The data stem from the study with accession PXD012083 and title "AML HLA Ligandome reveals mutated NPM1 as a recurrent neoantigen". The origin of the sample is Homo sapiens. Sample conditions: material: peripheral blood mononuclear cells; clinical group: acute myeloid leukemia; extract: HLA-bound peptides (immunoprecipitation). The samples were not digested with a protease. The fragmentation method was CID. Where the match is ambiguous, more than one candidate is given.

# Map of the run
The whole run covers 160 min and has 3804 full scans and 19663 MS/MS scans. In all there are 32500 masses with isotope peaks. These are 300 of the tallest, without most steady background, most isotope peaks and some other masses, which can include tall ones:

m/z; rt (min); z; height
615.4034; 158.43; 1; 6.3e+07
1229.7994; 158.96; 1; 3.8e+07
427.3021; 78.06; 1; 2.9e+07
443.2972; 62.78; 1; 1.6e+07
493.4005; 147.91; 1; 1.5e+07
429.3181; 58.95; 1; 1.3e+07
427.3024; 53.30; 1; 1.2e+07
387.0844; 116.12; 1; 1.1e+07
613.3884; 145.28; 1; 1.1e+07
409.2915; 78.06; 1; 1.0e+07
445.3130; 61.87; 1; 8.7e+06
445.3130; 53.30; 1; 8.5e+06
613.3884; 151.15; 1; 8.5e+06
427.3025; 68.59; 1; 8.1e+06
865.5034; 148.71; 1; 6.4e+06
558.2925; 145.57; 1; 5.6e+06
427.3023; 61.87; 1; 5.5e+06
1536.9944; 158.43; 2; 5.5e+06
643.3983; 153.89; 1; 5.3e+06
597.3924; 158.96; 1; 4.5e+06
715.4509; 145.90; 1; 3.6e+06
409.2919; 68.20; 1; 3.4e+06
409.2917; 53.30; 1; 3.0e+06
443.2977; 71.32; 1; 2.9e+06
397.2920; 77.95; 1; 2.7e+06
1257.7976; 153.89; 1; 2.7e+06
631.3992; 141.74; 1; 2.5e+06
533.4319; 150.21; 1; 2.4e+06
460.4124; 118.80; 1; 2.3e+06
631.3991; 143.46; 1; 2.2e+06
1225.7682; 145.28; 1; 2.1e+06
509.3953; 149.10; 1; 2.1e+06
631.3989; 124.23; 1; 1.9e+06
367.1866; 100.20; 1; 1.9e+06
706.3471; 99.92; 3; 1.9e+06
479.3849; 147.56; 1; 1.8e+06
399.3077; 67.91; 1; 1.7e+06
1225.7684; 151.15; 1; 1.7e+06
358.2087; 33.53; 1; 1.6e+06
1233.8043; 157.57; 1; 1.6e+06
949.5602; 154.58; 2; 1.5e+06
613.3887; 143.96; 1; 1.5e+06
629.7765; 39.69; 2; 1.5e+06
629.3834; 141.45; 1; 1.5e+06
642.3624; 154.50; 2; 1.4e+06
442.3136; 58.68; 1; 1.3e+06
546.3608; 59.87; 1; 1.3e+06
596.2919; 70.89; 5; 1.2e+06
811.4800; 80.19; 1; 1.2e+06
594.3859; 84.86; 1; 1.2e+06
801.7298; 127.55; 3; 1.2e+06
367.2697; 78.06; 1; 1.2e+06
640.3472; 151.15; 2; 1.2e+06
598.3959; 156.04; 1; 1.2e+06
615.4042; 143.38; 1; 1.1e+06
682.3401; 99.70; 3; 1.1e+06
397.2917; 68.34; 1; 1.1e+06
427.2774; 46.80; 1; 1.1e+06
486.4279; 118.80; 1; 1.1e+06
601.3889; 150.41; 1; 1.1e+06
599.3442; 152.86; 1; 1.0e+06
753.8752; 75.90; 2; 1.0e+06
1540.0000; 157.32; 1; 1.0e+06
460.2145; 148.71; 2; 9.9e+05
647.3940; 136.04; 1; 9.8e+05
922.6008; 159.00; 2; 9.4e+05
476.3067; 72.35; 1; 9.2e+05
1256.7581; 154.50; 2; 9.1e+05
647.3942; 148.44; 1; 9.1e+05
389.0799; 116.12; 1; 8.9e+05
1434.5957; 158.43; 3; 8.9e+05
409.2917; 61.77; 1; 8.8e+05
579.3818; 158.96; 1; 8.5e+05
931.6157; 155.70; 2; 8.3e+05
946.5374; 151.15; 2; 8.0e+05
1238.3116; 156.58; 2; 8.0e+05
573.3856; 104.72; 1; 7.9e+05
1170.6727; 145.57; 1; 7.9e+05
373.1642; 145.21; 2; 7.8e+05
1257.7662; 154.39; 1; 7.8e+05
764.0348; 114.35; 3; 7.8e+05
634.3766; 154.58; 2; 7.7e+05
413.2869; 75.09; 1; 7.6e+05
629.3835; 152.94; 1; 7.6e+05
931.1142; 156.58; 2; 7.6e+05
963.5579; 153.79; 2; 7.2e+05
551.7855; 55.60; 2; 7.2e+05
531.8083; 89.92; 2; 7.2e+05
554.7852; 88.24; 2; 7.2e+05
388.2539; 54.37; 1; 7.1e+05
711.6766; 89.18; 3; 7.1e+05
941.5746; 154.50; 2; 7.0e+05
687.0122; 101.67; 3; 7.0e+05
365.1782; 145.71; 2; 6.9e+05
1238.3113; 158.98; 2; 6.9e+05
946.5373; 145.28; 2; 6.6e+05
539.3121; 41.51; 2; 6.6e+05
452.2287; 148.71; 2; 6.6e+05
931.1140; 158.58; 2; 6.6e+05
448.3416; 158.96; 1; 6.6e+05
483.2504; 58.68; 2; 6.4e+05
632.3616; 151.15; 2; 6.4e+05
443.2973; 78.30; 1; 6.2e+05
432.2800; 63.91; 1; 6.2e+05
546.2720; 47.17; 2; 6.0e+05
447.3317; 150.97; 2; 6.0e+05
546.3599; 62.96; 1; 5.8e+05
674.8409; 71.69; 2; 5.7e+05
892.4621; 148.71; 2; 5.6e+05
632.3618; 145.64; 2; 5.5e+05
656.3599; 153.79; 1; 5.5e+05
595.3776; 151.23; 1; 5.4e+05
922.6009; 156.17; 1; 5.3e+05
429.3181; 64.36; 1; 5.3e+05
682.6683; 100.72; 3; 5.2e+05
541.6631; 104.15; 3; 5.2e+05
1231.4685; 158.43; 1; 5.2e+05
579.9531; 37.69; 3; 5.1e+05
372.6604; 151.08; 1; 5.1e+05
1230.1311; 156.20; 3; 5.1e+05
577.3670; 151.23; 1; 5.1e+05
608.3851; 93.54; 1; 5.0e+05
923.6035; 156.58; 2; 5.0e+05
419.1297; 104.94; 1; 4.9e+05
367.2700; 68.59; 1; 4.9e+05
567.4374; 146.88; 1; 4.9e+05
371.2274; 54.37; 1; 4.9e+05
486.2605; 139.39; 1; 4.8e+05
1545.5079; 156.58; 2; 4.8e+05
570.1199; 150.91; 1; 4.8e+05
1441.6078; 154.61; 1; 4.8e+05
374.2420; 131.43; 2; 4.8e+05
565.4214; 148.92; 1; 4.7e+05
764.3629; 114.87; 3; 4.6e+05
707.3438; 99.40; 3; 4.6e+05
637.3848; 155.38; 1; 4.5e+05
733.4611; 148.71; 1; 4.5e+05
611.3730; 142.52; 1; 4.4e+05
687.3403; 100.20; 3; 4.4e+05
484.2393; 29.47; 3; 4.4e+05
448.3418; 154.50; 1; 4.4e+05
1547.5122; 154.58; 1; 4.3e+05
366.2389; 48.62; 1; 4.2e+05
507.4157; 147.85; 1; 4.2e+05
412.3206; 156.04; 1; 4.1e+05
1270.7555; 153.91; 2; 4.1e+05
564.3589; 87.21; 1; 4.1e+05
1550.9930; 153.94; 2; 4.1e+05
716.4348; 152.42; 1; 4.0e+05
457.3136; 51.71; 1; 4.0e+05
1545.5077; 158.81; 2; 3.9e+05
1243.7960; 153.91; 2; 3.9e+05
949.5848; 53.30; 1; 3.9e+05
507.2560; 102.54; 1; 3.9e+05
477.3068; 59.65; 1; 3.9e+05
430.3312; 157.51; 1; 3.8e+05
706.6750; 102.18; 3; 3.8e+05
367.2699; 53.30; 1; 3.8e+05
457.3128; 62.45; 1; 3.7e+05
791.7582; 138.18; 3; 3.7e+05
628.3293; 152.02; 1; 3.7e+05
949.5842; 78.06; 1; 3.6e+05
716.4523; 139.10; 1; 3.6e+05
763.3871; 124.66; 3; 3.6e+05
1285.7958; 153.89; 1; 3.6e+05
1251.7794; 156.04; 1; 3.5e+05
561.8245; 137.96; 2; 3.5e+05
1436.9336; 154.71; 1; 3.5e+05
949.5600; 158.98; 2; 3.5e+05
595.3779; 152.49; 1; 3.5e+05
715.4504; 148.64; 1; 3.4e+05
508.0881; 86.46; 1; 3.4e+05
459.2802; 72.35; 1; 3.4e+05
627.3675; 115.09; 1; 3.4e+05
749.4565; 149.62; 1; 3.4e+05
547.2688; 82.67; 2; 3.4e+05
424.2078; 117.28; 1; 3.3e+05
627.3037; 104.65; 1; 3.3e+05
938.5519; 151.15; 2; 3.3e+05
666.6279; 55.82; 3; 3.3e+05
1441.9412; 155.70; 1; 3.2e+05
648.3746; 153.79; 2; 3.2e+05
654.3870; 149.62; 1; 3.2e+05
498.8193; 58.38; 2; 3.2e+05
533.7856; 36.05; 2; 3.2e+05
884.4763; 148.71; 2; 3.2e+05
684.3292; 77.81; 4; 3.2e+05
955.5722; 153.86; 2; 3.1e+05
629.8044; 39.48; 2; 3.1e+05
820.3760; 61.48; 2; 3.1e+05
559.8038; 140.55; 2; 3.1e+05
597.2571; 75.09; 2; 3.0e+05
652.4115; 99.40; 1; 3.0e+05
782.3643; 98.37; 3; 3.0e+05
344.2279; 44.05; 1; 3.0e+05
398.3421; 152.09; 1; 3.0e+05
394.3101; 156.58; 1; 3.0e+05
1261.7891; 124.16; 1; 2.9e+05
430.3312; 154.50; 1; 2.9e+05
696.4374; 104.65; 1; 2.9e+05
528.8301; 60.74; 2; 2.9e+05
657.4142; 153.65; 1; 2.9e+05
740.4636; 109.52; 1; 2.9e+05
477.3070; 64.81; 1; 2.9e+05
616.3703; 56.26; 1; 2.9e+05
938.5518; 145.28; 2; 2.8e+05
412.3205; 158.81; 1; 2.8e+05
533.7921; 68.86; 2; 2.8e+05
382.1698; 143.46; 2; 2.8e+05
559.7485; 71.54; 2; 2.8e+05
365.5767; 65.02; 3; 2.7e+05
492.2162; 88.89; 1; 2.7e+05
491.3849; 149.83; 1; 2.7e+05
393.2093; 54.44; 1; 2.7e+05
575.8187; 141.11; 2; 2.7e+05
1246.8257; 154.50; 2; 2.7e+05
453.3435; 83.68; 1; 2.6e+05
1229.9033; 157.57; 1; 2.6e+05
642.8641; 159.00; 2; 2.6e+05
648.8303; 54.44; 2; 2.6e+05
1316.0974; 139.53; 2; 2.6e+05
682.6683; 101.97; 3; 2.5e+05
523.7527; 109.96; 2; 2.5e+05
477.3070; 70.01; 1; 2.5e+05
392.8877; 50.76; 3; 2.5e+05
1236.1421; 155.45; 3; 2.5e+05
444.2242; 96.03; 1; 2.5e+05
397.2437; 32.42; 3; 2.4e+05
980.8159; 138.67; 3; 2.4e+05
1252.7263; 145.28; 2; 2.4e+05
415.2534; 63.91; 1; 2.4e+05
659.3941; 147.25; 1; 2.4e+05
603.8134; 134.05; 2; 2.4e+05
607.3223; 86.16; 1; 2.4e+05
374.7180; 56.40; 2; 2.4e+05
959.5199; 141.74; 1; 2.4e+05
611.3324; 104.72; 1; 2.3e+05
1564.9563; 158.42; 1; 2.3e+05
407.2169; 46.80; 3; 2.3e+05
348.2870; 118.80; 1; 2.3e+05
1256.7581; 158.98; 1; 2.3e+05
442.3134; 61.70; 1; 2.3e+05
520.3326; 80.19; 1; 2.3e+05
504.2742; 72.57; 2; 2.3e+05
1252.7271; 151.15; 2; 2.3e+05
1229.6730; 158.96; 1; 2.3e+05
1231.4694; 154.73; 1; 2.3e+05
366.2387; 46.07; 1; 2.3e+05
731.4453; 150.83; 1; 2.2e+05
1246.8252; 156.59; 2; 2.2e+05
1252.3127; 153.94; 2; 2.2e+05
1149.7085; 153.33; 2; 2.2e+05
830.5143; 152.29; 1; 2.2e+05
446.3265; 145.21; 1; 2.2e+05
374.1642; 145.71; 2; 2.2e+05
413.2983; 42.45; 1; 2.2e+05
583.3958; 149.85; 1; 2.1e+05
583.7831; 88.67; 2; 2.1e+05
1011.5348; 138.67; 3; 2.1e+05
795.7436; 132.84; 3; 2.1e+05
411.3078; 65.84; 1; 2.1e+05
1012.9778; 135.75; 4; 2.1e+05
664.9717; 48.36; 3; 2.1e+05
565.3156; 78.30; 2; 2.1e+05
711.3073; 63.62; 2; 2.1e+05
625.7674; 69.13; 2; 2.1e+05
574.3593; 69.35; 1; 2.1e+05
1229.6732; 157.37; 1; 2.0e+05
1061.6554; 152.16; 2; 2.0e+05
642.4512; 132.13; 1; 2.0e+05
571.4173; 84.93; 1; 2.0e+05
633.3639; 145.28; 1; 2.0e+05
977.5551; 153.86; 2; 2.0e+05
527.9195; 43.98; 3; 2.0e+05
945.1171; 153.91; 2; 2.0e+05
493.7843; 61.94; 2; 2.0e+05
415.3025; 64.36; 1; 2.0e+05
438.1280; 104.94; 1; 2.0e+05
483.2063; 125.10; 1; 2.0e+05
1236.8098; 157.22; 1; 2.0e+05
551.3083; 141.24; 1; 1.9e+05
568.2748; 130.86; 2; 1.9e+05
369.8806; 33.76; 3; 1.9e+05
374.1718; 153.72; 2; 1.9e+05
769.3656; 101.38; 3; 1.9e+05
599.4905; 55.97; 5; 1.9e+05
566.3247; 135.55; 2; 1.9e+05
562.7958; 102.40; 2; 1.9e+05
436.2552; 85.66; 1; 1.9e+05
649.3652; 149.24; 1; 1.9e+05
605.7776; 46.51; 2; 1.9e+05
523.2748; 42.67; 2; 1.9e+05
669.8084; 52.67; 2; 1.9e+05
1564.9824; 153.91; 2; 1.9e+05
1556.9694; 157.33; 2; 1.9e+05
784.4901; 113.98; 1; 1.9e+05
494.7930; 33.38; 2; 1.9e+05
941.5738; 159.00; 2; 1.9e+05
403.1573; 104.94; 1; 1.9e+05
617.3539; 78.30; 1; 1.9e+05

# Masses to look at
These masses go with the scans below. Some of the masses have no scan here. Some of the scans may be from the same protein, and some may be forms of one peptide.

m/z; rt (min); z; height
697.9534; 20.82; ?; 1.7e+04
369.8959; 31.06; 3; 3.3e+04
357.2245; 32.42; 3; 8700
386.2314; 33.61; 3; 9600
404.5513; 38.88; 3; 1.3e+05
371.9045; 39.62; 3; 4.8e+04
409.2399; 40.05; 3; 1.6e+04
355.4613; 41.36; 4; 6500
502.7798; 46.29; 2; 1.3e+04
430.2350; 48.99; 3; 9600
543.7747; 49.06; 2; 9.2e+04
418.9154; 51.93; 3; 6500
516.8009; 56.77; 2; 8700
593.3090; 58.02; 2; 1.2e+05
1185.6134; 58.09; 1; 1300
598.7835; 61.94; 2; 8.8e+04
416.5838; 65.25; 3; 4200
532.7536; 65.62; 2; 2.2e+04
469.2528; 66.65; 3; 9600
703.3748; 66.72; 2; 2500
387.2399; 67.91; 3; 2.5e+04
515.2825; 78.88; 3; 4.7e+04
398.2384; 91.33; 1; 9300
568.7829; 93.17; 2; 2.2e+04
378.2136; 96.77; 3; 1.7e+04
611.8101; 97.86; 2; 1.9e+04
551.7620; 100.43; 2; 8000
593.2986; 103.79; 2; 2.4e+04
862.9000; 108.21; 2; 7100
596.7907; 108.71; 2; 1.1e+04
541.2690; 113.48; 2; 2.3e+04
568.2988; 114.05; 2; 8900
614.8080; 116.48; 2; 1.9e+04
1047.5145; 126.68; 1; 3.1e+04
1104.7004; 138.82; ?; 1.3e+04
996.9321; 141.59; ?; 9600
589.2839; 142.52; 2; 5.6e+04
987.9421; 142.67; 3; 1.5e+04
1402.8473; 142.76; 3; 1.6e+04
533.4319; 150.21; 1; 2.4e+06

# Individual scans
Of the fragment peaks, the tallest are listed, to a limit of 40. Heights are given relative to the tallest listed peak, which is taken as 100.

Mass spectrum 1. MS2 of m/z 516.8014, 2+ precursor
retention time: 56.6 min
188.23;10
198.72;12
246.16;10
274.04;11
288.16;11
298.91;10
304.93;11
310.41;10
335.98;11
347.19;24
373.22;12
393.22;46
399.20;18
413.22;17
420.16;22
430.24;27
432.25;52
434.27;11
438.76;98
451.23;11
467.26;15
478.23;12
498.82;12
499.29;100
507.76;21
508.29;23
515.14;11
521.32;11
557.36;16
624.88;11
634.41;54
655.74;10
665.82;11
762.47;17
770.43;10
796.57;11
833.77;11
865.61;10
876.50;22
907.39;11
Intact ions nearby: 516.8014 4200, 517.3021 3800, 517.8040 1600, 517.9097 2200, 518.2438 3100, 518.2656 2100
What each peak is:
m/z 246.16: y(2)
m/z 373.22: y(6)-NH3(2+)
m/z 393.22: y(3)
m/z 399.20: b(4)
m/z 430.24: y(7)-NH3(2+)
m/z 438.76: y(7)(2+)
m/z 508.29: precursor-NH3(2+)
m/z 521.32: y(4)
m/z 634.41: y(5)
m/z 762.47: y(6)
m/z 770.43: b(7)-NH3
m/z 876.50: y(7)
Peptide call: GVNQLKFAR 99%
Protein: Large ribosomal subunit protein eL15 (RPL15, P61313)

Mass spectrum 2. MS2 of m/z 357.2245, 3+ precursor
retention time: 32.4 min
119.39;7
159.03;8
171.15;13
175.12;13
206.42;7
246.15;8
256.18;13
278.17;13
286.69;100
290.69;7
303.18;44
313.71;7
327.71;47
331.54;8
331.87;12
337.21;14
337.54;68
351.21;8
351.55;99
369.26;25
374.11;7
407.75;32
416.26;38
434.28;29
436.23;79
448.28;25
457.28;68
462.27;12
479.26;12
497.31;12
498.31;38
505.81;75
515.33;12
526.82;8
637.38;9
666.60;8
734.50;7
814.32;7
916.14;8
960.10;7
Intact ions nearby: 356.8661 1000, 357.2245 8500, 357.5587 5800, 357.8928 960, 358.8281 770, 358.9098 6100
What each peak is:
m/z 175.12: y(1)
m/z 246.15: y(2)
m/z 256.18: b(2)
m/z 278.17: y(5)-NH3(2+)
m/z 286.69: y(5)(2+)
m/z 303.18: y(3)
m/z 327.71: b(5)(2+)
m/z 351.55: precursor-NH3(3+)
m/z 369.26: b(3)
m/z 407.75: y(7)(2+)
m/z 416.26: y(4)
m/z 448.28: b(8)(2+)
m/z 457.28: y(8)(2+)
m/z 498.31: b(4)
m/z 637.38: b(5)-NH3
Peptide call: RVLERIGAR 99%
Protein: Mediator of RNA polymerase II transcription subunit 23 (MED23, Q9ULK4)

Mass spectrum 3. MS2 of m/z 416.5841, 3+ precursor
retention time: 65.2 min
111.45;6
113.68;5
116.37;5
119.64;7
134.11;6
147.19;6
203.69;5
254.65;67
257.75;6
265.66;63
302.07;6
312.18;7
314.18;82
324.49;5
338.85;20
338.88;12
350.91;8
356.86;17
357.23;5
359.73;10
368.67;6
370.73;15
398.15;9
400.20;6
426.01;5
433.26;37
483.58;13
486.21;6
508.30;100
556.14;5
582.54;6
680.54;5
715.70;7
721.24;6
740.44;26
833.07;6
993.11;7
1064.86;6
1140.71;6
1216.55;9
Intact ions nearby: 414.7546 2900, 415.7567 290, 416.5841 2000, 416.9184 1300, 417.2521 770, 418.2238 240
What each peak is:
m/z 254.65: y(4)(2+)
m/z 265.66: b(4)(2+)
m/z 312.18: y(2)
m/z 314.18: b(5)(2+)
m/z 370.73: b(6)(2+)
m/z 433.26: b(3)
m/z 508.30: y(4)
m/z 740.44: b(6)
Peptide call: RYIPPIPVHR 99%
Protein: General transcription factor 3C polypeptide 1 (GTF3C1, Q12789)

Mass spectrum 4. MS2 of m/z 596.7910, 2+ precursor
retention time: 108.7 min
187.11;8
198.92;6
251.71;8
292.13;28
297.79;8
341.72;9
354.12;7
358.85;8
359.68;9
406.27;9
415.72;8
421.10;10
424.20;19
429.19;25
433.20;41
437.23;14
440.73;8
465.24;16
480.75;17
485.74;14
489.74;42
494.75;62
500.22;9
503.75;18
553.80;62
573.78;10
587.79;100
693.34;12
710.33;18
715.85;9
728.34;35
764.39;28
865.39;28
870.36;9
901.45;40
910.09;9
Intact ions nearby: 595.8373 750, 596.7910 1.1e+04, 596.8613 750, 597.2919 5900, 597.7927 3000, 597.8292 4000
What each peak is:
m/z 187.11: a(2)
m/z 292.13: y(2)
m/z 424.20: y(7)-H2O(2+)
m/z 429.19: y(3)
m/z 433.20: y(7)(2+)
m/z 465.24: b(4)
m/z 485.74: b(9)-H2O(2+)
m/z 489.74: y(8)(2+)
m/z 494.75: b(9)(2+)
m/z 500.22: y(4)
m/z 587.79: precursor-H2O(2+)
m/z 710.33: y(6)-H2O
m/z 728.34: y(6)
m/z 764.39: b(7)
m/z 865.39: y(7)
m/z 901.45: b(8)
Peptide call: DVIHEVAHSW 99%
Protein: Aminopeptidase RNPEPL1 (RNPEPL1, Q9HAU8)

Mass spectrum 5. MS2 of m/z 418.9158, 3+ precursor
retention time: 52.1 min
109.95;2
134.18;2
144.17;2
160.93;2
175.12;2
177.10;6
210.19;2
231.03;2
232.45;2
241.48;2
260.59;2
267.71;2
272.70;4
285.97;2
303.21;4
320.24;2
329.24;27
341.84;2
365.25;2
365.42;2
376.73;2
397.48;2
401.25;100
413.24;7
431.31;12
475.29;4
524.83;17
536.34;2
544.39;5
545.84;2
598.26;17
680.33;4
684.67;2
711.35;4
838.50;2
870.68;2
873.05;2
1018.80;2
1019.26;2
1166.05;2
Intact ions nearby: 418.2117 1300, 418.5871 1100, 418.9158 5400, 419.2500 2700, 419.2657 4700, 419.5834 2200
What each peak is:
m/z 175.12: y(1)
m/z 272.70: y(4)(2+)
m/z 303.21: y(2)
m/z 329.24: y(5)(2+)
m/z 413.24: precursor-NH3(3+)
m/z 431.31: y(3)
m/z 544.39: y(4)
m/z 598.26: b(4)
m/z 711.35: b(5)
Peptide call: RYYDILKKR 99%
Protein: ATP-dependent RNA helicase DHX15 (DHX15, O43143)

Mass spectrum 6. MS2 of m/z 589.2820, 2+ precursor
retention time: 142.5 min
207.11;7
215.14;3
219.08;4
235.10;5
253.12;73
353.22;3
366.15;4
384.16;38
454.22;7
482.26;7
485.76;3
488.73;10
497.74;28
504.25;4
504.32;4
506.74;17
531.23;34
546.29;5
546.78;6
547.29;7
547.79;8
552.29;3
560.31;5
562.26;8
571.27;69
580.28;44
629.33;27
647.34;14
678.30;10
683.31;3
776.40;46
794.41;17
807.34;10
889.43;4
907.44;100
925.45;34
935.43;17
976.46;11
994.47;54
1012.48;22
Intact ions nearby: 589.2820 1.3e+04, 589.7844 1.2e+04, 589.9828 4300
What each peak is:
m/z 215.14: a(2)
m/z 235.10: y(2)-H2O
m/z 253.12: y(2)
m/z 353.22: b(3)-H2O
m/z 366.15: y(3)-H2O
m/z 384.16: y(3)
m/z 454.22: b(7)-H2O(2+)
m/z 482.26: b(4)-H2O
m/z 497.74: b(8)-H2O(2+)
m/z 506.74: b(8)(2+)
m/z 531.23: y(4)
m/z 580.28: precursor-H2O(2+)
m/z 629.33: b(5)-H2O
m/z 647.34: b(5)
m/z 678.30: y(5)
m/z 776.40: b(6)-H2O
m/z 794.41: b(6)
m/z 807.34: y(6)
m/z 907.44: b(7)-H2O
m/z 925.45: b(7)
m/z 935.43: y(7)
m/z 994.47: b(8)-H2O
m/z 1012.48: b(8)
Peptide call: ELKEFFMSF 99%
Protein: Ras GTPase-activating protein-binding protein 2 (G3BP2, Q9UN86)

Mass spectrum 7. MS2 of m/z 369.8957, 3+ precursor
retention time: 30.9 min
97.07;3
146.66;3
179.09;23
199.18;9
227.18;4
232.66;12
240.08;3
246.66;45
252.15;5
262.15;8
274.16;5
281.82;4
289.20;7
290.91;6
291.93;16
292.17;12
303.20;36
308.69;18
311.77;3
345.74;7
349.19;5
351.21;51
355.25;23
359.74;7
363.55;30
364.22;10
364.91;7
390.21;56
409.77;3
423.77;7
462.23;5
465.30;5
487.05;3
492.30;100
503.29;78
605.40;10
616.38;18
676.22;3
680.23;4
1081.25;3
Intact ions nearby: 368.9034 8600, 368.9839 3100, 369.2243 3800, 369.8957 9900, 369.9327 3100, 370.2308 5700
What each peak is:
m/z 199.18: internal II-CO
m/z 227.18: internal II
m/z 246.66: b(4)(2+)
m/z 252.15: y(4)(2+)
m/z 262.15: y(2)
m/z 303.20: b(5)(2+)
m/z 308.69: y(5)(2+)
m/z 355.25: b(3)
m/z 359.74: b(6)(2+)
m/z 364.22: precursor-NH3(3+)
m/z 390.21: y(3)
m/z 423.77: b(7)(2+)
m/z 492.30: b(4)
m/z 503.29: y(4)
m/z 616.38: y(5)
Peptide call: RVVHIIQSR 99%
Protein: Bromodomain-containing protein 4 (BRD4, O60885) (or a close relative)

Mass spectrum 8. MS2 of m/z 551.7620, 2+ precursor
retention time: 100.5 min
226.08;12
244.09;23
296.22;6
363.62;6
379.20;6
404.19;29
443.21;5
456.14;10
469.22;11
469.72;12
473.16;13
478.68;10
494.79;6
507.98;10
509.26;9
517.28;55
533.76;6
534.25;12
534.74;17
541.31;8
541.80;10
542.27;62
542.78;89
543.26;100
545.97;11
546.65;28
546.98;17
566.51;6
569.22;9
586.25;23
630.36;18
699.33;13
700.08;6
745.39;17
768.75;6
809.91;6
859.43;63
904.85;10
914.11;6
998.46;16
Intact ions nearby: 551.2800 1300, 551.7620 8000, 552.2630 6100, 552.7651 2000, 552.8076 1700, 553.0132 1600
What each peak is:
m/z 226.08: b(2)-H2O
m/z 244.09: b(2)
m/z 404.19: y(3)
m/z 456.14: b(4)-NH3
m/z 469.22: b(8)(2+)
m/z 469.72: b(8)(2+)+i
m/z 473.16: b(4)
m/z 517.28: y(4)
m/z 569.22: b(5)-NH3
m/z 586.25: b(5)
m/z 630.36: y(5)
m/z 699.33: b(6)
m/z 745.39: y(6)
m/z 859.43: y(7)
Peptide call: NENDIITHF 99%
Protein: Mediator of RNA polymerase II transcription subunit 23 (MED23, Q9ULK4)

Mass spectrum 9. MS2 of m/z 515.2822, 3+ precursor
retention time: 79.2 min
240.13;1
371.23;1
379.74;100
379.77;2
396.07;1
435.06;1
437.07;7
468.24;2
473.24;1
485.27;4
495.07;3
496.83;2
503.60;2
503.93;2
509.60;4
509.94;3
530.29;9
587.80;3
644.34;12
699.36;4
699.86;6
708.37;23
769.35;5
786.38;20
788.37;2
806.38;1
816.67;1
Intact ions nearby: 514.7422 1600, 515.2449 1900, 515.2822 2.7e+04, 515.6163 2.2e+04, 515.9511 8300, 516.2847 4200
What each peak is:
m/z 240.13: b(2)-NH3
m/z 371.23: y(6)-NH3(2+)
m/z 379.74: y(6)(2+)
m/z 468.24: b(4)-NH3
m/z 485.27: b(4)
m/z 509.60: precursor-NH3(3+)
m/z 530.29: y(8)(2+)
m/z 587.80: y(9)(2+)
m/z 644.34: y(10)(2+)
m/z 699.36: y(11)-H2O(2+)
m/z 699.86: y(11)-NH3(2+)
m/z 708.37: y(11)(2+)
m/z 769.35: b(6)-NH3
m/z 786.38: b(6)
Peptide call: KQLDWDVRSIQR 90%
Protein: Ceramide synthase 6 (CERS6, Q6ZMG9)

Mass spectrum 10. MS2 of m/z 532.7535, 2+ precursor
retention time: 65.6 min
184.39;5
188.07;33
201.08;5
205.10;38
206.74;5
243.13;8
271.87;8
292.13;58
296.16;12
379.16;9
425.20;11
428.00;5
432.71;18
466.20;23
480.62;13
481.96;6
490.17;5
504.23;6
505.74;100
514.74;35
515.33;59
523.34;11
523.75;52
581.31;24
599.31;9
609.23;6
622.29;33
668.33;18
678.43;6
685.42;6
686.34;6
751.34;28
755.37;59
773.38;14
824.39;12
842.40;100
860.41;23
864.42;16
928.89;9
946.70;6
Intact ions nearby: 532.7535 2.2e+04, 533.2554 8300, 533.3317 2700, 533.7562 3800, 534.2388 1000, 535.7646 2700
What each peak is:
m/z 201.08: b(2)
m/z 205.10: y(1)
m/z 243.13: internal LE
m/z 292.13: y(2)
m/z 296.16: b(3)-H2O
m/z 379.16: y(3)
m/z 425.20: b(4)-H2O
m/z 432.71: y(7)(2+)
m/z 466.20: y(4)
m/z 523.75: precursor-H2O(2+)
m/z 581.31: b(5)-H2O
m/z 599.31: b(5)
m/z 622.29: y(5)
m/z 668.33: b(6)-H2O
m/z 686.34: b(6)
m/z 751.34: y(6)
m/z 755.37: b(7)-H2O
m/z 773.38: b(7)
m/z 842.40: b(8)-H2O
m/z 860.41: b(8)
m/z 864.42: y(7)
Peptide call: EALERSSSW 99%
Protein: ATP-dependent DNA helicase Q5 (RECQL5, O94762)

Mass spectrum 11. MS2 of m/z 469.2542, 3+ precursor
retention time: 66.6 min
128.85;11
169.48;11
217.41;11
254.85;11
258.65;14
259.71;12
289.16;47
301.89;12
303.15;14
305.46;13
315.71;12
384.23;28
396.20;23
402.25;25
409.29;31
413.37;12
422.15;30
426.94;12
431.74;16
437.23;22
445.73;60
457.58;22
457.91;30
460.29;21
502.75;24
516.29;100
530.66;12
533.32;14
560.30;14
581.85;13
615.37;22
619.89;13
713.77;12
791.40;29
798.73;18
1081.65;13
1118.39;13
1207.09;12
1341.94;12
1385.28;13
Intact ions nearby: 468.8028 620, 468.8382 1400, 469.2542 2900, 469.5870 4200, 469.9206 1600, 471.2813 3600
What each peak is:
m/z 258.65: y(4)(2+)
m/z 289.16: y(2)
m/z 396.20: b(6)(2+)
m/z 402.25: y(3)
m/z 437.23: y(7)(2+)
m/z 445.73: b(7)(2+)
m/z 502.75: b(8)(2+)
m/z 516.29: y(4)
m/z 533.32: b(4)
m/z 615.37: y(5)
m/z 791.40: b(6)
Peptide call: KYLQEEVNINR 98%
Protein: Septin-9 (SEPTIN9, Q9UHD8)

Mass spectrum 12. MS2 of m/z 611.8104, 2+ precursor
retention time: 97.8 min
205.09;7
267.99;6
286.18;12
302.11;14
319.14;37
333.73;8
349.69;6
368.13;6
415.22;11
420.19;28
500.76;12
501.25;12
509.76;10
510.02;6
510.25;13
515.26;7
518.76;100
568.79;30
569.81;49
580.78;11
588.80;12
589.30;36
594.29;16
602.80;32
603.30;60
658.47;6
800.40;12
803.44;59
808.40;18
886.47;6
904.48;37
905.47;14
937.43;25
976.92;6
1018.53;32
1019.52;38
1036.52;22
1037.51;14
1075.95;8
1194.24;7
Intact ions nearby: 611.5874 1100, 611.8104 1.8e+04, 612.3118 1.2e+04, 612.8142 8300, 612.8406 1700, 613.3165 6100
What each peak is:
m/z 205.09: y(1)
m/z 286.18: b(3)
m/z 302.11: y(2)-NH3
m/z 319.14: y(2)
m/z 415.22: b(4)
m/z 420.19: y(3)
m/z 500.76: b(9)-H2O(2+)
m/z 501.25: b(9)-NH3(2+)
m/z 509.76: b(9)(2+)
m/z 510.25: y(8)-NH3(2+)
m/z 515.26: y(4)-H2O
m/z 518.76: y(8)(2+)
m/z 602.80: precursor-H2O(2+)
m/z 603.30: precursor-NH3(2+)
m/z 803.44: b(7)
m/z 808.40: y(6)
m/z 886.47: b(8)-H2O
m/z 904.48: b(8)
m/z 937.43: y(7)
m/z 1018.53: b(9)
m/z 1036.52: y(8)
Peptide call: SVVEKM(+15.99)LTNW 99%
Protein: Plexin-D1 (PLXND1, Q9Y4D7)

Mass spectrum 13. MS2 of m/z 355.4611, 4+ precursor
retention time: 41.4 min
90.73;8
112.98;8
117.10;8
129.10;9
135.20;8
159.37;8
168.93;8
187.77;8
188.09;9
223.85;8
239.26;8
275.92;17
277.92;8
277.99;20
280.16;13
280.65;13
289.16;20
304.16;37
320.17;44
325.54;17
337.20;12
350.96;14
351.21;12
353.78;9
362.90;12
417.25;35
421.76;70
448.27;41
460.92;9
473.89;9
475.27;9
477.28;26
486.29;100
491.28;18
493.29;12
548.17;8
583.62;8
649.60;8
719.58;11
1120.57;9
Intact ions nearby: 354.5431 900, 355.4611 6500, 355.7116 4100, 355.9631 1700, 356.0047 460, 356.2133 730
What each peak is:
m/z 280.16: b(4)-H2O(2+)
m/z 280.65: b(4)-NH3(2+)
m/z 289.16: b(4)(2+)
m/z 304.16: y(2)
m/z 320.17: b(2)
m/z 350.96: precursor-H2O(4+)
m/z 351.21: precursor-H2O(4+)+i
m/z 417.25: y(3)
m/z 421.76: y(7)(2+)
m/z 448.27: b(3)
m/z 477.28: y(8)-H2O(2+)
m/z 486.29: y(8)(2+)
m/z 493.29: b(8)-NH3(2+)
Peptide call: RYKEGRVILER 99%
Protein: Protein yippee-like 5 (YPEL5, P62699)

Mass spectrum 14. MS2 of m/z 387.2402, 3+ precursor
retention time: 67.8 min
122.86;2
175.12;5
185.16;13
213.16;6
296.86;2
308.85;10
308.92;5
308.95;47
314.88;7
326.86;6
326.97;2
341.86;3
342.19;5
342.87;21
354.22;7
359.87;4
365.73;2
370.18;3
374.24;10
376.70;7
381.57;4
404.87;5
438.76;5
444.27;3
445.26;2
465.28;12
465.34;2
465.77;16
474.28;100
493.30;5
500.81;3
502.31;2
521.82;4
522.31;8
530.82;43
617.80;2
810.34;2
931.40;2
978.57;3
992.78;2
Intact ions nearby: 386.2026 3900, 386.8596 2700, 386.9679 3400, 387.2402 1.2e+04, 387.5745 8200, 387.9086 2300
What each peak is:
m/z 175.12: y(1)
m/z 185.16: a(2)
m/z 213.16: b(2)
m/z 354.22: y(8)(3+)
m/z 365.73: y(5)-NH3(2+)
m/z 374.24: y(5)(2+)
m/z 438.76: y(6)(2+)
m/z 465.28: y(7)-H2O(2+)
m/z 465.77: y(7)-NH3(2+)
m/z 474.28: y(7)(2+)
m/z 493.30: b(8)(2+)
m/z 521.82: y(8)-H2O(2+)
m/z 522.31: y(8)-NH3(2+)
m/z 530.82: y(8)(2+)
Peptide call: VLAERLFRR 99%
Protein: Transmembrane protein C16orf54 (C16orf54, Q6UWD8)

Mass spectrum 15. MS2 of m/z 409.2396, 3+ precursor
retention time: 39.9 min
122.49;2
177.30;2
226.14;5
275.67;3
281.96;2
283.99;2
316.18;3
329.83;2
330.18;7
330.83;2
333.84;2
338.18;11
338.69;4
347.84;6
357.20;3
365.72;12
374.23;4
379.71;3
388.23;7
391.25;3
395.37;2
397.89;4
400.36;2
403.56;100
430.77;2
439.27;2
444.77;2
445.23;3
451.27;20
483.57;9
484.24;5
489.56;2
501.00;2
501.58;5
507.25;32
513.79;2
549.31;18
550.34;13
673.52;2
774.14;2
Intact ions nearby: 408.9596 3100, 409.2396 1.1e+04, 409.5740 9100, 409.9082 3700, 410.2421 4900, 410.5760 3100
What each peak is:
m/z 226.14: y(3)(2+)
m/z 275.67: y(4)(2+)
m/z 330.18: b(6)-NH3(2+)
m/z 338.18: y(2)
m/z 338.69: b(6)(2+)
m/z 357.20: y(5)(2+)
m/z 379.71: b(7)-NH3(2+)
m/z 388.23: b(7)(2+)
m/z 403.56: precursor-NH3(3+)
m/z 439.27: b(4)-NH3
m/z 444.77: b(8)(2+)
m/z 451.27: y(3)
m/z 513.79: y(8)(2+)
m/z 549.31: y(9)(2+)
m/z 550.34: y(4)
Peptide call: KAKQGYVIYR 99%
Protein: Large ribosomal subunit protein eL15 (RPL15, P61313)

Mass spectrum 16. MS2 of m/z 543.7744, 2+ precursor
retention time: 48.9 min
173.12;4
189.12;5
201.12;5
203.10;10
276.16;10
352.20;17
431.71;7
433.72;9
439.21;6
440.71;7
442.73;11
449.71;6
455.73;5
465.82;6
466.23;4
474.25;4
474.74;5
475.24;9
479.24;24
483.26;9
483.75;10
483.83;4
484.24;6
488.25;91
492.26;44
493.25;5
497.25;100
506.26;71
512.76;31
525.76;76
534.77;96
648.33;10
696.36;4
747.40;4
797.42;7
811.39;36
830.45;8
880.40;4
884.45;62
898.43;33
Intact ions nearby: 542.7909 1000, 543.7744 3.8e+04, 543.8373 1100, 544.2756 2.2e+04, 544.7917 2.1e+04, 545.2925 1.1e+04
What each peak is:
m/z 276.16: y(3)
m/z 433.72: y(8)-H2O(2+)
m/z 439.21: y(4)
m/z 440.71: b(8)-H2O(2+)
m/z 442.73: y(8)(2+)
m/z 449.71: b(8)(2+)
m/z 484.24: y(9)-H2O(2+)
m/z 493.25: y(9)(2+)
m/z 497.25: b(9)-H2O(2+)
m/z 506.26: b(9)(2+)
m/z 534.77: precursor-H2O(2+)
m/z 648.33: b(6)
m/z 696.36: y(6)
m/z 797.42: y(7)
m/z 811.39: b(7)
m/z 880.40: b(8)-H2O
m/z 884.45: y(8)
m/z 898.43: b(8)
Peptide call: TTSTRTYSLG 99%
Protein: Vimentin (VIM, P08670)

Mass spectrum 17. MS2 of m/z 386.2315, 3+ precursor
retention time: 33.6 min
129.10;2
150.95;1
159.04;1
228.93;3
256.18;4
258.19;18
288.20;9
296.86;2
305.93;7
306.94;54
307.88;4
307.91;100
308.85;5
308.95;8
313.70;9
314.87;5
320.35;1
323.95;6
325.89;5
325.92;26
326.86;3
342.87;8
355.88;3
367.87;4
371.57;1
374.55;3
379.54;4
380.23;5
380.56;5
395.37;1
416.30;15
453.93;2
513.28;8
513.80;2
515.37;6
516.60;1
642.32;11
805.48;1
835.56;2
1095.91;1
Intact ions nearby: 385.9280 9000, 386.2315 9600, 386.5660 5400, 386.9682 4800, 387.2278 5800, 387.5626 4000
What each peak is:
m/z 256.18: b(2)
m/z 258.19: y(4)(2+)
m/z 288.20: y(2)
m/z 313.70: y(5)-H2O(2+)
m/z 380.23: precursor-H2O(3+)
m/z 380.56: precursor-NH3(3+)
m/z 416.30: y(3)
m/z 513.28: b(4)
m/z 515.37: y(4)
m/z 642.32: b(5)
Peptide call: RVQEEVKLR 99%
Protein: CDK5 regulatory subunit-associated protein 2 (CDK5RAP2, Q96SN8)

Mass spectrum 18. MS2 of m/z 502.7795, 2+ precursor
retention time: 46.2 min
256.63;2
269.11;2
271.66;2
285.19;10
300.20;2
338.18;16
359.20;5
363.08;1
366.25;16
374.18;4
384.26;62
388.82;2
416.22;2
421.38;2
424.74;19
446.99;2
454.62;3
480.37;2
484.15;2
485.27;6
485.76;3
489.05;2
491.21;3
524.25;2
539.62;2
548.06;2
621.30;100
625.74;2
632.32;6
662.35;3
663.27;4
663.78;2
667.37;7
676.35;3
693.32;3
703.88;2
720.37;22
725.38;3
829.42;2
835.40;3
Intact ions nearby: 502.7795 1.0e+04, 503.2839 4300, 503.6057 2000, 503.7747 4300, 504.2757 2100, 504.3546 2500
What each peak is:
m/z 285.19: b(3)
m/z 338.18: y(2)
m/z 366.25: b(4)-H2O
m/z 384.26: b(4)
m/z 416.22: y(7)-NH3(2+)
m/z 424.74: y(7)(2+)
m/z 524.25: y(4)
m/z 621.30: y(5)
m/z 667.37: b(7)
m/z 720.37: y(6)
Peptide call: GVKVPGEYR 99%
Protein: Apoptosis-stimulating of p53 protein 2 (TP53BP2, Q13625)

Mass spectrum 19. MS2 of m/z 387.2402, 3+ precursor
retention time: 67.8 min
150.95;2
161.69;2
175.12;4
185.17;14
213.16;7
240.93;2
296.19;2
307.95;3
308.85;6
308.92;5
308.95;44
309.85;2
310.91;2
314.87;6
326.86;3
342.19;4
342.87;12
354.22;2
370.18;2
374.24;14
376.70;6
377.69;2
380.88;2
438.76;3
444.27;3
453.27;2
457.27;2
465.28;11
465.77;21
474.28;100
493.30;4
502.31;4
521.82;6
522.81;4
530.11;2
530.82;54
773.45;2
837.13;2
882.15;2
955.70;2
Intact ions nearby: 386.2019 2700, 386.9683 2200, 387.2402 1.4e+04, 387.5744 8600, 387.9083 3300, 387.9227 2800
Same precursor as scan 14 and at about the same time. Shared peaks include that scan's b(2), b(8)(2+), y(1), y(5)(2+), y(6)(2+), y(7)(2+), y(8)(2+) and y(8)(3+).
What each peak is:
m/z 175.12: y(1)
m/z 185.17: a(2)
m/z 213.16: b(2)
m/z 296.19: y(4)(2+)
m/z 354.22: y(8)(3+)
m/z 374.24: y(5)(2+)
m/z 438.76: y(6)(2+)
m/z 465.28: y(7)-H2O(2+)
m/z 465.77: y(7)-NH3(2+)
m/z 474.28: y(7)(2+)
m/z 493.30: b(8)(2+)
m/z 521.82: y(8)-H2O(2+)
m/z 530.82: y(8)(2+)
Peptide call: VLAERLFRR 99%
Protein: Transmembrane protein C16orf54 (C16orf54, Q6UWD8)

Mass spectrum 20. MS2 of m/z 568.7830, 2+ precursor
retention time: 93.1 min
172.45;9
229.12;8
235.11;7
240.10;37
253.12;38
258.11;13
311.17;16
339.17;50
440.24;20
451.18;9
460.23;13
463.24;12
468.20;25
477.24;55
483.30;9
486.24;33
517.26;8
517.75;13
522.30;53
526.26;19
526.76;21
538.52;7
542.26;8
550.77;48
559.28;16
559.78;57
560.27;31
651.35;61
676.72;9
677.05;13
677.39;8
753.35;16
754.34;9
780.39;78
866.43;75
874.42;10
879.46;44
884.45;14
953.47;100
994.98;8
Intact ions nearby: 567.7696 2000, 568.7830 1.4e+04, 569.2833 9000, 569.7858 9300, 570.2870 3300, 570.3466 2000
What each peak is:
m/z 235.11: y(2)-H2O
m/z 240.10: b(2)-H2O
m/z 253.12: y(2)
m/z 258.11: b(2)
m/z 339.17: b(3)-H2O
m/z 440.24: y(7)(2+)
m/z 468.20: b(4)-H2O
m/z 477.24: b(8)-H2O(2+)
m/z 486.24: b(8)(2+)
m/z 522.30: y(4)
m/z 559.78: precursor-H2O(2+)
m/z 560.27: precursor-NH3(2+)
m/z 651.35: y(5)
m/z 753.35: b(6)-H2O
m/z 754.34: b(6)-NH3
m/z 780.39: y(6)
m/z 866.43: b(7)-H2O
m/z 879.46: y(7)
m/z 884.45: b(7)
m/z 953.47: b(8)-H2O
Peptide call: EQVEERLSF 99%
Protein: Nucleolar protein 56 (NOP56, O00567)

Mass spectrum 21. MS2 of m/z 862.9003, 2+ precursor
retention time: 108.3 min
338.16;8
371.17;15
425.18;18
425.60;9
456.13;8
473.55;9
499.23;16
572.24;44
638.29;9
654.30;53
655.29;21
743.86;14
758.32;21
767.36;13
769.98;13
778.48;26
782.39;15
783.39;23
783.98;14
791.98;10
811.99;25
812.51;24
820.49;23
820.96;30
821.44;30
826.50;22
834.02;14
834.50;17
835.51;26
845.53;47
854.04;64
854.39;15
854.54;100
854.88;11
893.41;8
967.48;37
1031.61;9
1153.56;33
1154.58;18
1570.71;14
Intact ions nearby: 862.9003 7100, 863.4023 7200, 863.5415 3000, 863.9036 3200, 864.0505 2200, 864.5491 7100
What each peak is:
m/z 371.17: y(3)
m/z 425.18: b(4)
m/z 499.23: internal PWSQ
m/z 572.24: b(5)
m/z 654.30: y(5)
m/z 758.32: b(6)
m/z 782.39: y(6)
m/z 854.39: precursor-NH3(2+)
m/z 893.41: y(7)-NH3
m/z 967.48: y(8)
m/z 1153.56: y(9)
Peptide call: (-17.03)-QQGQFWGQKPWSQH 90%
Protein: Heterogeneous nuclear ribonucleoprotein U (HNRNPU, Q00839)

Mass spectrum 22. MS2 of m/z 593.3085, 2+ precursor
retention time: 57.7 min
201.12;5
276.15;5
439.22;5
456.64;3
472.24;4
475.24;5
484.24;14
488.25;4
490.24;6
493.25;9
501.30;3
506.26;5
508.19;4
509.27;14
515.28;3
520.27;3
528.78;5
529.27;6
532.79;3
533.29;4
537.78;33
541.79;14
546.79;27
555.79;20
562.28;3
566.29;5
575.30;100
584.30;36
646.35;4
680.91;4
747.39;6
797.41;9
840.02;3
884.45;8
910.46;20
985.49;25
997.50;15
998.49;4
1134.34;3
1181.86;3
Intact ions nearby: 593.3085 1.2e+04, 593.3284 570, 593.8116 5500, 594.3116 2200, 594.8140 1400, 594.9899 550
Against scan 16, this peptide measures about 99.07 Da heavier. The peaks in common include that scan's y(3), y(4), y(7), y(8) and y(9)(2+). Shifted by that mass, divided by the ion's charge: that scan's b(6) to 747.39 (b(7) here), b(7) to 910.46 (b(8) here), b(8) to 997.50 (b(9) here), b(9)(2+) to 555.79 (b(10)(2+) here).
What each peak is:
m/z 276.15: y(3)
m/z 439.22: y(4)
m/z 472.24: b(5)-H2O
m/z 484.24: y(9)-H2O(2+)
m/z 490.24: b(5)
m/z 493.25: y(9)(2+)
m/z 546.79: b(10)-H2O(2+)
m/z 555.79: b(10)(2+)
m/z 584.30: precursor-H2O(2+)
m/z 646.35: b(6)
m/z 747.39: b(7)
m/z 797.41: y(7)
m/z 884.45: y(8)
m/z 910.46: b(8)
m/z 985.49: y(9)
m/z 997.50: b(9)
Peptide call: VTTSTRTYSLG 99%
Protein: Vimentin (VIM, P08670)

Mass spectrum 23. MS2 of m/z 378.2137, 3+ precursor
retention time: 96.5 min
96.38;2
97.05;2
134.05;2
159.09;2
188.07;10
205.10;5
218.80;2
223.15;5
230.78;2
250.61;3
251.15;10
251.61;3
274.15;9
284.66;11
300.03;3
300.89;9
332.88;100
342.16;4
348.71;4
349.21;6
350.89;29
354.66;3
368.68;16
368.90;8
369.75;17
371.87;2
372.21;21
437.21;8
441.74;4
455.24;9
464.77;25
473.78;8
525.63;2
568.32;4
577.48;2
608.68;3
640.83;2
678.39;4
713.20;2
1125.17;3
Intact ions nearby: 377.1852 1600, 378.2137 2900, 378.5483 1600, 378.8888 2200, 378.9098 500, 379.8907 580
What each peak is:
m/z 159.09: imm W
m/z 205.10: y(1)
m/z 223.15: a(2)
m/z 251.15: b(2)
m/z 274.15: b(5)-H2O(2+)
m/z 284.66: y(4)(2+)
m/z 342.16: y(2)
m/z 348.71: y(5)(2+)
m/z 372.21: precursor-H2O(3+)
m/z 437.21: b(4)
m/z 441.74: y(7)(2+)
m/z 455.24: y(3)
m/z 464.77: b(8)(2+)
m/z 568.32: y(4)
m/z 678.39: b(6)
Peptide call: HIADKLLHW 99%
Protein: BCL11 transcription factor A (BCL11A, Q9H165)

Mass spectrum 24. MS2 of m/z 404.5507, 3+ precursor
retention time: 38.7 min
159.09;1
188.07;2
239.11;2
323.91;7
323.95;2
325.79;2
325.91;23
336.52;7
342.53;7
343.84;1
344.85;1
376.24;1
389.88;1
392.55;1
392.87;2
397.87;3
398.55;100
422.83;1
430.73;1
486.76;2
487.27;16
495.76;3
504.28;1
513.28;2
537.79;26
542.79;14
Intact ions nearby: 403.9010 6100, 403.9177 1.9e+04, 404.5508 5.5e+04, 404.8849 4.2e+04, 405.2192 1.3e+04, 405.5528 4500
What each peak is:
m/z 159.09: imm W
m/z 239.11: b(2)
m/z 398.55: precursor-H2O(3+)
m/z 430.73: y(8)(2+)
m/z 487.27: y(9)(2+)
m/z 495.76: b(10)-NH3(2+)
m/z 504.28: b(10)(2+)
m/z 537.79: y(10)(2+)
Peptide call: HTIGGSRRAAW 90%
Protein: Large ribosomal subunit protein eL15 (RPL15, P61313)

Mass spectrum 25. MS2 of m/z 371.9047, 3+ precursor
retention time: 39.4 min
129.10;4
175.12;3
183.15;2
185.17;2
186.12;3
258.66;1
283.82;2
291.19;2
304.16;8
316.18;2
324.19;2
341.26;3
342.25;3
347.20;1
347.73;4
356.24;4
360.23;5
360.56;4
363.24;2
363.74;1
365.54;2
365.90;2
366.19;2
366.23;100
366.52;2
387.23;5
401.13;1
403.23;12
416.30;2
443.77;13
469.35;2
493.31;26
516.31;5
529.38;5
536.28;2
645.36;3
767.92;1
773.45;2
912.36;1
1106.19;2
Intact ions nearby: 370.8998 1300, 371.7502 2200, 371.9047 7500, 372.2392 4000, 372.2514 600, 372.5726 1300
What each peak is:
m/z 175.12: y(1)
m/z 258.66: y(4)(2+)
m/z 291.19: b(5)-NH3(2+)
m/z 304.16: y(2)
m/z 341.26: b(3)
m/z 347.73: b(6)-NH3(2+)
m/z 356.24: b(6)(2+)
m/z 365.90: precursor-H2O(3+)
m/z 366.23: precursor-NH3(3+)
m/z 387.23: y(6)(2+)
m/z 403.23: y(3)
m/z 443.77: y(7)(2+)
m/z 469.35: b(4)
m/z 493.31: y(8)(2+)
m/z 516.31: y(4)
m/z 645.36: y(5)
m/z 773.45: y(6)
Peptide call: KVLKEIVER 99%
Protein: Caprin-1 (CAPRIN1, Q14444)

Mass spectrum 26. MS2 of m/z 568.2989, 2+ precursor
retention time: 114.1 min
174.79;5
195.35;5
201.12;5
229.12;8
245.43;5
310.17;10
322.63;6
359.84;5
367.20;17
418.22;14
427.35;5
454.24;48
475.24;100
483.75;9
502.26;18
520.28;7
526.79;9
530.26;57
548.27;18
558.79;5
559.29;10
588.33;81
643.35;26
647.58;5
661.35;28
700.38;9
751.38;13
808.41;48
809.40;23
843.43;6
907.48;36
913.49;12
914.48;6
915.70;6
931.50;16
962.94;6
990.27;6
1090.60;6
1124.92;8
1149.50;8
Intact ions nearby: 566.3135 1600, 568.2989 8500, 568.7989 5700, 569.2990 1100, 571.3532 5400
What each peak is:
m/z 201.12: a(2)
m/z 229.12: b(2)
m/z 310.17: b(3)-H2O
m/z 367.20: b(4)-H2O
m/z 418.22: y(3)
m/z 454.24: y(8)(2+)
m/z 475.24: y(4)
m/z 520.28: a(5)
m/z 530.26: b(5)-H2O
m/z 548.27: b(5)
m/z 559.29: precursor-H2O(2+)
m/z 588.33: y(5)
m/z 643.35: b(6)-H2O
m/z 661.35: b(6)
m/z 700.38: b(7)-H2O
m/z 751.38: y(6)
m/z 808.41: y(7)
m/z 907.48: y(8)
m/z 913.49: b(9)-H2O
m/z 914.48: b(9)-NH3
m/z 931.50: b(9)
Peptide call: EVVGYLGGRW 99%
Protein: MPN domain-containing protein (MPND, Q8N594)

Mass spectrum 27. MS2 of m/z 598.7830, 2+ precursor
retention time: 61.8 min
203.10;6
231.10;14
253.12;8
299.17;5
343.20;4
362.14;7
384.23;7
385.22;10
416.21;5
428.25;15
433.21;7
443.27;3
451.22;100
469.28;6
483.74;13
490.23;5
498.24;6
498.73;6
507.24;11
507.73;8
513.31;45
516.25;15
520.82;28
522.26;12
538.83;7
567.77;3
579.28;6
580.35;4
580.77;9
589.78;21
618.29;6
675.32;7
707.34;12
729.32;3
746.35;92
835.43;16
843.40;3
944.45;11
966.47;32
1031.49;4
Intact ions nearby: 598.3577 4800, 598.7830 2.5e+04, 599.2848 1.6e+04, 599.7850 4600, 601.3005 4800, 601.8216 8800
What each peak is:
m/z 203.10: a(2)
m/z 231.10: b(2)
m/z 253.12: y(2)
m/z 362.14: b(3)
m/z 385.22: internal KQGA
m/z 433.21: y(4)-H2O
m/z 451.22: y(4)
m/z 483.74: y(9)(2+)
m/z 490.23: b(4)
m/z 507.24: b(10)-H2O(2+)
m/z 507.73: b(10)-NH3(2+)
m/z 516.25: b(10)(2+)
m/z 522.26: y(5)
m/z 579.28: y(6)
m/z 589.78: precursor-H2O(2+)
m/z 618.29: b(5)
m/z 675.32: b(6)
m/z 707.34: y(7)
m/z 729.32: b(7)-NH3
m/z 746.35: b(7)
m/z 835.43: y(8)
m/z 843.40: b(8)
m/z 944.45: b(9)
m/z 966.47: y(9)
m/z 1031.49: b(10)
Peptide call: TEMKQGAPTSF 99%
Protein: Heterogeneous nuclear ribonucleoprotein U-like protein 1 (HNRNPUL1, Q9BUJ2)

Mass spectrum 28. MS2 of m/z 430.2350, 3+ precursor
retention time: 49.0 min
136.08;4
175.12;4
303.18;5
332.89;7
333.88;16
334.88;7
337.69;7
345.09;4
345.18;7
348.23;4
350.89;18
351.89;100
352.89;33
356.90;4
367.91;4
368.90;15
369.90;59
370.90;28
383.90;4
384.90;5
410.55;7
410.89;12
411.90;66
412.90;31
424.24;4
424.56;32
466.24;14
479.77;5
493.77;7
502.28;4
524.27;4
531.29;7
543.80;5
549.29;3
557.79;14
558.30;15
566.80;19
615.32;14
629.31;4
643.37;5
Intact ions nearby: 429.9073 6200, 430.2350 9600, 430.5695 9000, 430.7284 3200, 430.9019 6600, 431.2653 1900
What each peak is:
m/z 136.08: imm Y
m/z 175.12: y(1)
m/z 303.18: y(2)
m/z 424.24: precursor-H2O(3+)
m/z 424.56: precursor-NH3(3+)
m/z 466.24: y(3)
m/z 493.77: b(7)(2+)
m/z 531.29: y(7)(2+)
m/z 549.29: b(8)-NH3(2+)
m/z 557.79: b(8)(2+)
m/z 558.30: y(8)-NH3(2+)
m/z 566.80: y(8)(2+)
m/z 629.31: y(4)
m/z 643.37: b(5)-NH3
Peptide call: RALRYYYQR 99%
Protein: ETS-related transcription factor Elf-1 (ELF1, P32519) (or a close relative)

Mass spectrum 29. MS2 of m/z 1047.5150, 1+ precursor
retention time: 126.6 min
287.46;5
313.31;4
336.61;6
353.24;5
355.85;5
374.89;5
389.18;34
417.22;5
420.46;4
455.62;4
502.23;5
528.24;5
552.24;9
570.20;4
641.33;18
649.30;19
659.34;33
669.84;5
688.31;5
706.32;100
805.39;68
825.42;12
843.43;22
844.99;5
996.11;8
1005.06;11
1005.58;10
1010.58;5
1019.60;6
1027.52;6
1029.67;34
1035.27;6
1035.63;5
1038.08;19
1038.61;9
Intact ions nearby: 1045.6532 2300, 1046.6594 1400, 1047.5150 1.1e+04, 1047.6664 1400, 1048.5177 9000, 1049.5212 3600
What each peak is:
m/z 389.18: y(3)
m/z 552.24: y(4)
m/z 641.33: b(6)-H2O
m/z 649.30: y(5)
m/z 659.34: b(6)
m/z 688.31: y(6)-H2O
m/z 706.32: y(6)
m/z 805.39: y(7)
m/z 825.42: b(8)-H2O
m/z 843.43: b(8)
Peptide call: EIVGPYPSW 99%
Protein: Ceramide synthase 6 (CERS6, Q6ZMG9)

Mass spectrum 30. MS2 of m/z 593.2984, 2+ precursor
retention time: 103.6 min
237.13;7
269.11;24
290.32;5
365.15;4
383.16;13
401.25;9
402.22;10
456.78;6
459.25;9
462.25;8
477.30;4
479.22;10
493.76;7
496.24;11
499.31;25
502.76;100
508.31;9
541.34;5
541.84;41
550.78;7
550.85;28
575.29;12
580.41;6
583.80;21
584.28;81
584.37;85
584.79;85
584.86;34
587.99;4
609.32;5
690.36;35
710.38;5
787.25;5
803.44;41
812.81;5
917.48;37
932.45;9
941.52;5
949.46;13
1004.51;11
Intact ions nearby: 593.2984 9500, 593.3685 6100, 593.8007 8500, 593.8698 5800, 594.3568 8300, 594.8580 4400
What each peak is:
m/z 237.13: b(2)
m/z 269.11: y(2)
m/z 365.15: y(3)-H2O
m/z 383.16: y(3)
m/z 402.22: b(8)(2+)
m/z 459.25: b(9)(2+)
m/z 462.25: b(5)
m/z 479.22: y(4)-NH3
m/z 493.76: b(10)-H2O(2+)
m/z 496.24: y(4)
m/z 502.76: b(10)(2+)
m/z 584.28: precursor-H2O(2+)
m/z 584.79: precursor-NH3(2+)
m/z 609.32: y(5)
m/z 690.36: b(7)
m/z 803.44: b(8)
m/z 917.48: b(9)
m/z 949.46: y(9)
m/z 1004.51: b(10)
Peptide call: HVPGADILNSY 99%
Protein: ETS-related transcription factor Elf-1 (ELF1, P32519)

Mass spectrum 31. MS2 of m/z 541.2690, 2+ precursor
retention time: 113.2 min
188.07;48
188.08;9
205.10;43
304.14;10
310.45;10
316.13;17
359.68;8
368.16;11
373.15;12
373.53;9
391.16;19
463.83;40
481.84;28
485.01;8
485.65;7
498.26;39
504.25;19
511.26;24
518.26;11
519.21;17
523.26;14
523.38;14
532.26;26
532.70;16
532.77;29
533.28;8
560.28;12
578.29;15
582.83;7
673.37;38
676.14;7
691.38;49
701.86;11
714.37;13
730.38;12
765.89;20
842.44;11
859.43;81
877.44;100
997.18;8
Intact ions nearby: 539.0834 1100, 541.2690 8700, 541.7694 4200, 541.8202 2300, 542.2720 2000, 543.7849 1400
What each peak is:
m/z 205.10: y(1)
m/z 316.13: y(2)-H2O
m/z 368.16: b(3)
m/z 373.15: y(3)-H2O
m/z 391.16: y(3)
m/z 504.25: y(4)
m/z 532.26: precursor-H2O(2+)
m/z 532.77: precursor-H2O(2+)+i
m/z 560.28: b(5)-H2O
m/z 578.29: b(5)
m/z 673.37: b(6)-H2O
m/z 691.38: b(6)
m/z 730.38: b(7)-H2O
m/z 859.43: b(8)-H2O
m/z 877.44: b(8)
Peptide call: ETHPLLGEW 99%
Protein: Plexin-D1 (PLXND1, Q9Y4D7)

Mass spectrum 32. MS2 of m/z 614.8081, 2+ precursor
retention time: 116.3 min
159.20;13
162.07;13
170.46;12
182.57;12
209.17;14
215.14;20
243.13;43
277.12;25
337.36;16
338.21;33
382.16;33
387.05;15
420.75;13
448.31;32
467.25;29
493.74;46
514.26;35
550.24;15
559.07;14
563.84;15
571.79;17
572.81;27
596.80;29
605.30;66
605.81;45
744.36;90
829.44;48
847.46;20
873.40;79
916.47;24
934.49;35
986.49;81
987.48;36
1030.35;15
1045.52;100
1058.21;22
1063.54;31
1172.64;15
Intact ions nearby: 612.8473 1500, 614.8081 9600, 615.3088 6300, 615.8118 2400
What each peak is:
m/z 215.14: a(2)
m/z 243.13: b(2)
m/z 277.12: y(2)-H2O
m/z 338.21: b(3)-H2O
m/z 382.16: y(3)
m/z 467.25: b(4)-H2O
m/z 493.74: y(8)(2+)
m/z 605.81: precursor-H2O(2+)
m/z 744.36: y(6)
m/z 829.44: b(7)-H2O
m/z 847.46: b(7)
m/z 873.40: y(7)
m/z 916.47: b(8)-H2O
m/z 934.49: b(8)
m/z 986.49: y(8)
m/z 1045.52: b(9)-H2O
m/z 1063.54: b(9)
Peptide call: EILEKSFSEF 99%
Protein: Heterogeneous nuclear ribonucleoprotein R (HNRNPR, O43390)

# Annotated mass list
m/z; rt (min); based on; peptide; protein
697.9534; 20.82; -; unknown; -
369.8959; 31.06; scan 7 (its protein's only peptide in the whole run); RVVHIIQSR; BRD4 (or a close relative) (rests on one peptide)
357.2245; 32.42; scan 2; RVLERIGAR; MED23
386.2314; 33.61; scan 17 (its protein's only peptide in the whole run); RVQEEVKLR; CDK5RAP2 (rests on one peptide)
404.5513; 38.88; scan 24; HTIGGSRRAAW; RPL15
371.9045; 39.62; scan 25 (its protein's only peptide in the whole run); KVLKEIVER; CAPRIN1 (rests on one peptide)
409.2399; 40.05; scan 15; KAKQGYVIYR; RPL15
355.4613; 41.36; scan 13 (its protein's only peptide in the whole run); RYKEGRVILER; YPEL5 (rests on one peptide)
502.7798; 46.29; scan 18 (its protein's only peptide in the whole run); GVKVPGEYR; TP53BP2 (rests on one peptide)
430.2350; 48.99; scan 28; RALRYYYQR; ELF1 (or a close relative)
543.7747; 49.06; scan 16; TTSTRTYSLG; VIM
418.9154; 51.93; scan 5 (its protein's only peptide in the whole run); RYYDILKKR; DHX15 (rests on one peptide)
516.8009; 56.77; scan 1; GVNQLKFAR; RPL15
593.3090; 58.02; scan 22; VTTSTRTYSLG; VIM
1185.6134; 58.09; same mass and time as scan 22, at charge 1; VTTSTRTYSLG; VIM
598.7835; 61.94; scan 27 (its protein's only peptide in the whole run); TEMKQGAPTSF; HNRNPUL1 (rests on one peptide)
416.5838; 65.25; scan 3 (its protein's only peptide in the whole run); RYIPPIPVHR; GTF3C1 (rests on one peptide)
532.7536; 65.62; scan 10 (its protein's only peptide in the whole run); EALERSSSW; RECQL5 (rests on one peptide)
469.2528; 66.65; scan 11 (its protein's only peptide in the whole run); KYLQEEVNINR; SEPTIN9 (rests on one peptide)
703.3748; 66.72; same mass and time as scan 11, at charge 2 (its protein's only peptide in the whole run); KYLQEEVNINR; SEPTIN9 (rests on one peptide)
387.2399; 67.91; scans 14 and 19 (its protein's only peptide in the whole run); VLAERLFRR; C16orf54 (rests on one peptide)
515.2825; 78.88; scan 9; KQLDWDVRSIQR; CERS6
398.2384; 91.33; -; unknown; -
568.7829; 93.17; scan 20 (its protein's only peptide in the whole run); EQVEERLSF; NOP56 (rests on one peptide)
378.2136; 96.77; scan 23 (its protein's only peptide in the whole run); HIADKLLHW; BCL11A (rests on one peptide)
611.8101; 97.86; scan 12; SVVEKM(+15.99)LTNW; PLXND1
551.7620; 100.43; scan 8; NENDIITHF; MED23
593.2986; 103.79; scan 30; HVPGADILNSY; ELF1
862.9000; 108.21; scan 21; (-17.03)-QQGQFWGQKPWSQH; HNRNPU
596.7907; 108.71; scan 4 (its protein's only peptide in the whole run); DVIHEVAHSW; RNPEPL1 (rests on one peptide)
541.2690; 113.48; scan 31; ETHPLLGEW; PLXND1
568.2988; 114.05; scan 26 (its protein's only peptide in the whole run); EVVGYLGGRW; MPND (rests on one peptide)
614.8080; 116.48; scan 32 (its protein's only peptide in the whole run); EILEKSFSEF; HNRNPR (rests on one peptide)
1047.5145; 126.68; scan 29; EIVGPYPSW; CERS6
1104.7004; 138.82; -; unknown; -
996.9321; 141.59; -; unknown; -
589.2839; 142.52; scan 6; ELKEFFMSF; G3BP2
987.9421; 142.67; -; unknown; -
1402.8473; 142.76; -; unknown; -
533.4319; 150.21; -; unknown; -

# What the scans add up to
- Scans 1, 15 and 24: 3 peptides of Large ribosomal subunit protein eL15 (RPL15, P61313). These scans cover residues 54-63, 88-96 and 182-192 of its 204 residues.
- Scans 2 and 8: 2 peptides of Mediator of RNA polymerase II transcription subunit 23 (MED23, Q9ULK4). These scans cover residues 772-780 and 809-817 of its 1368 residues.
- Scans 9 and 29: 2 peptides of Ceramide synthase 6 (CERS6, Q6ZMG9). These scans cover residues 104-115 and 293-301 of its 384 residues.
- Scans 12 and 31: 2 peptides of Plexin-D1 (PLXND1, Q9Y4D7). These scans cover residues 1388-1396 and 1488-1497 of its 1925 residues.
- Scans 16 and 22: 2 peptides of Vimentin (VIM, P08670). These scans cover residues 31-41 of its 466 residues.
- Scans 28 and 30: 2 peptides of ETS-related transcription factor Elf-1 (ELF1, P32519). These scans cover residues 38-48 and 266-274 of its 619 residues. 1 of the peptides could also come from a close relative.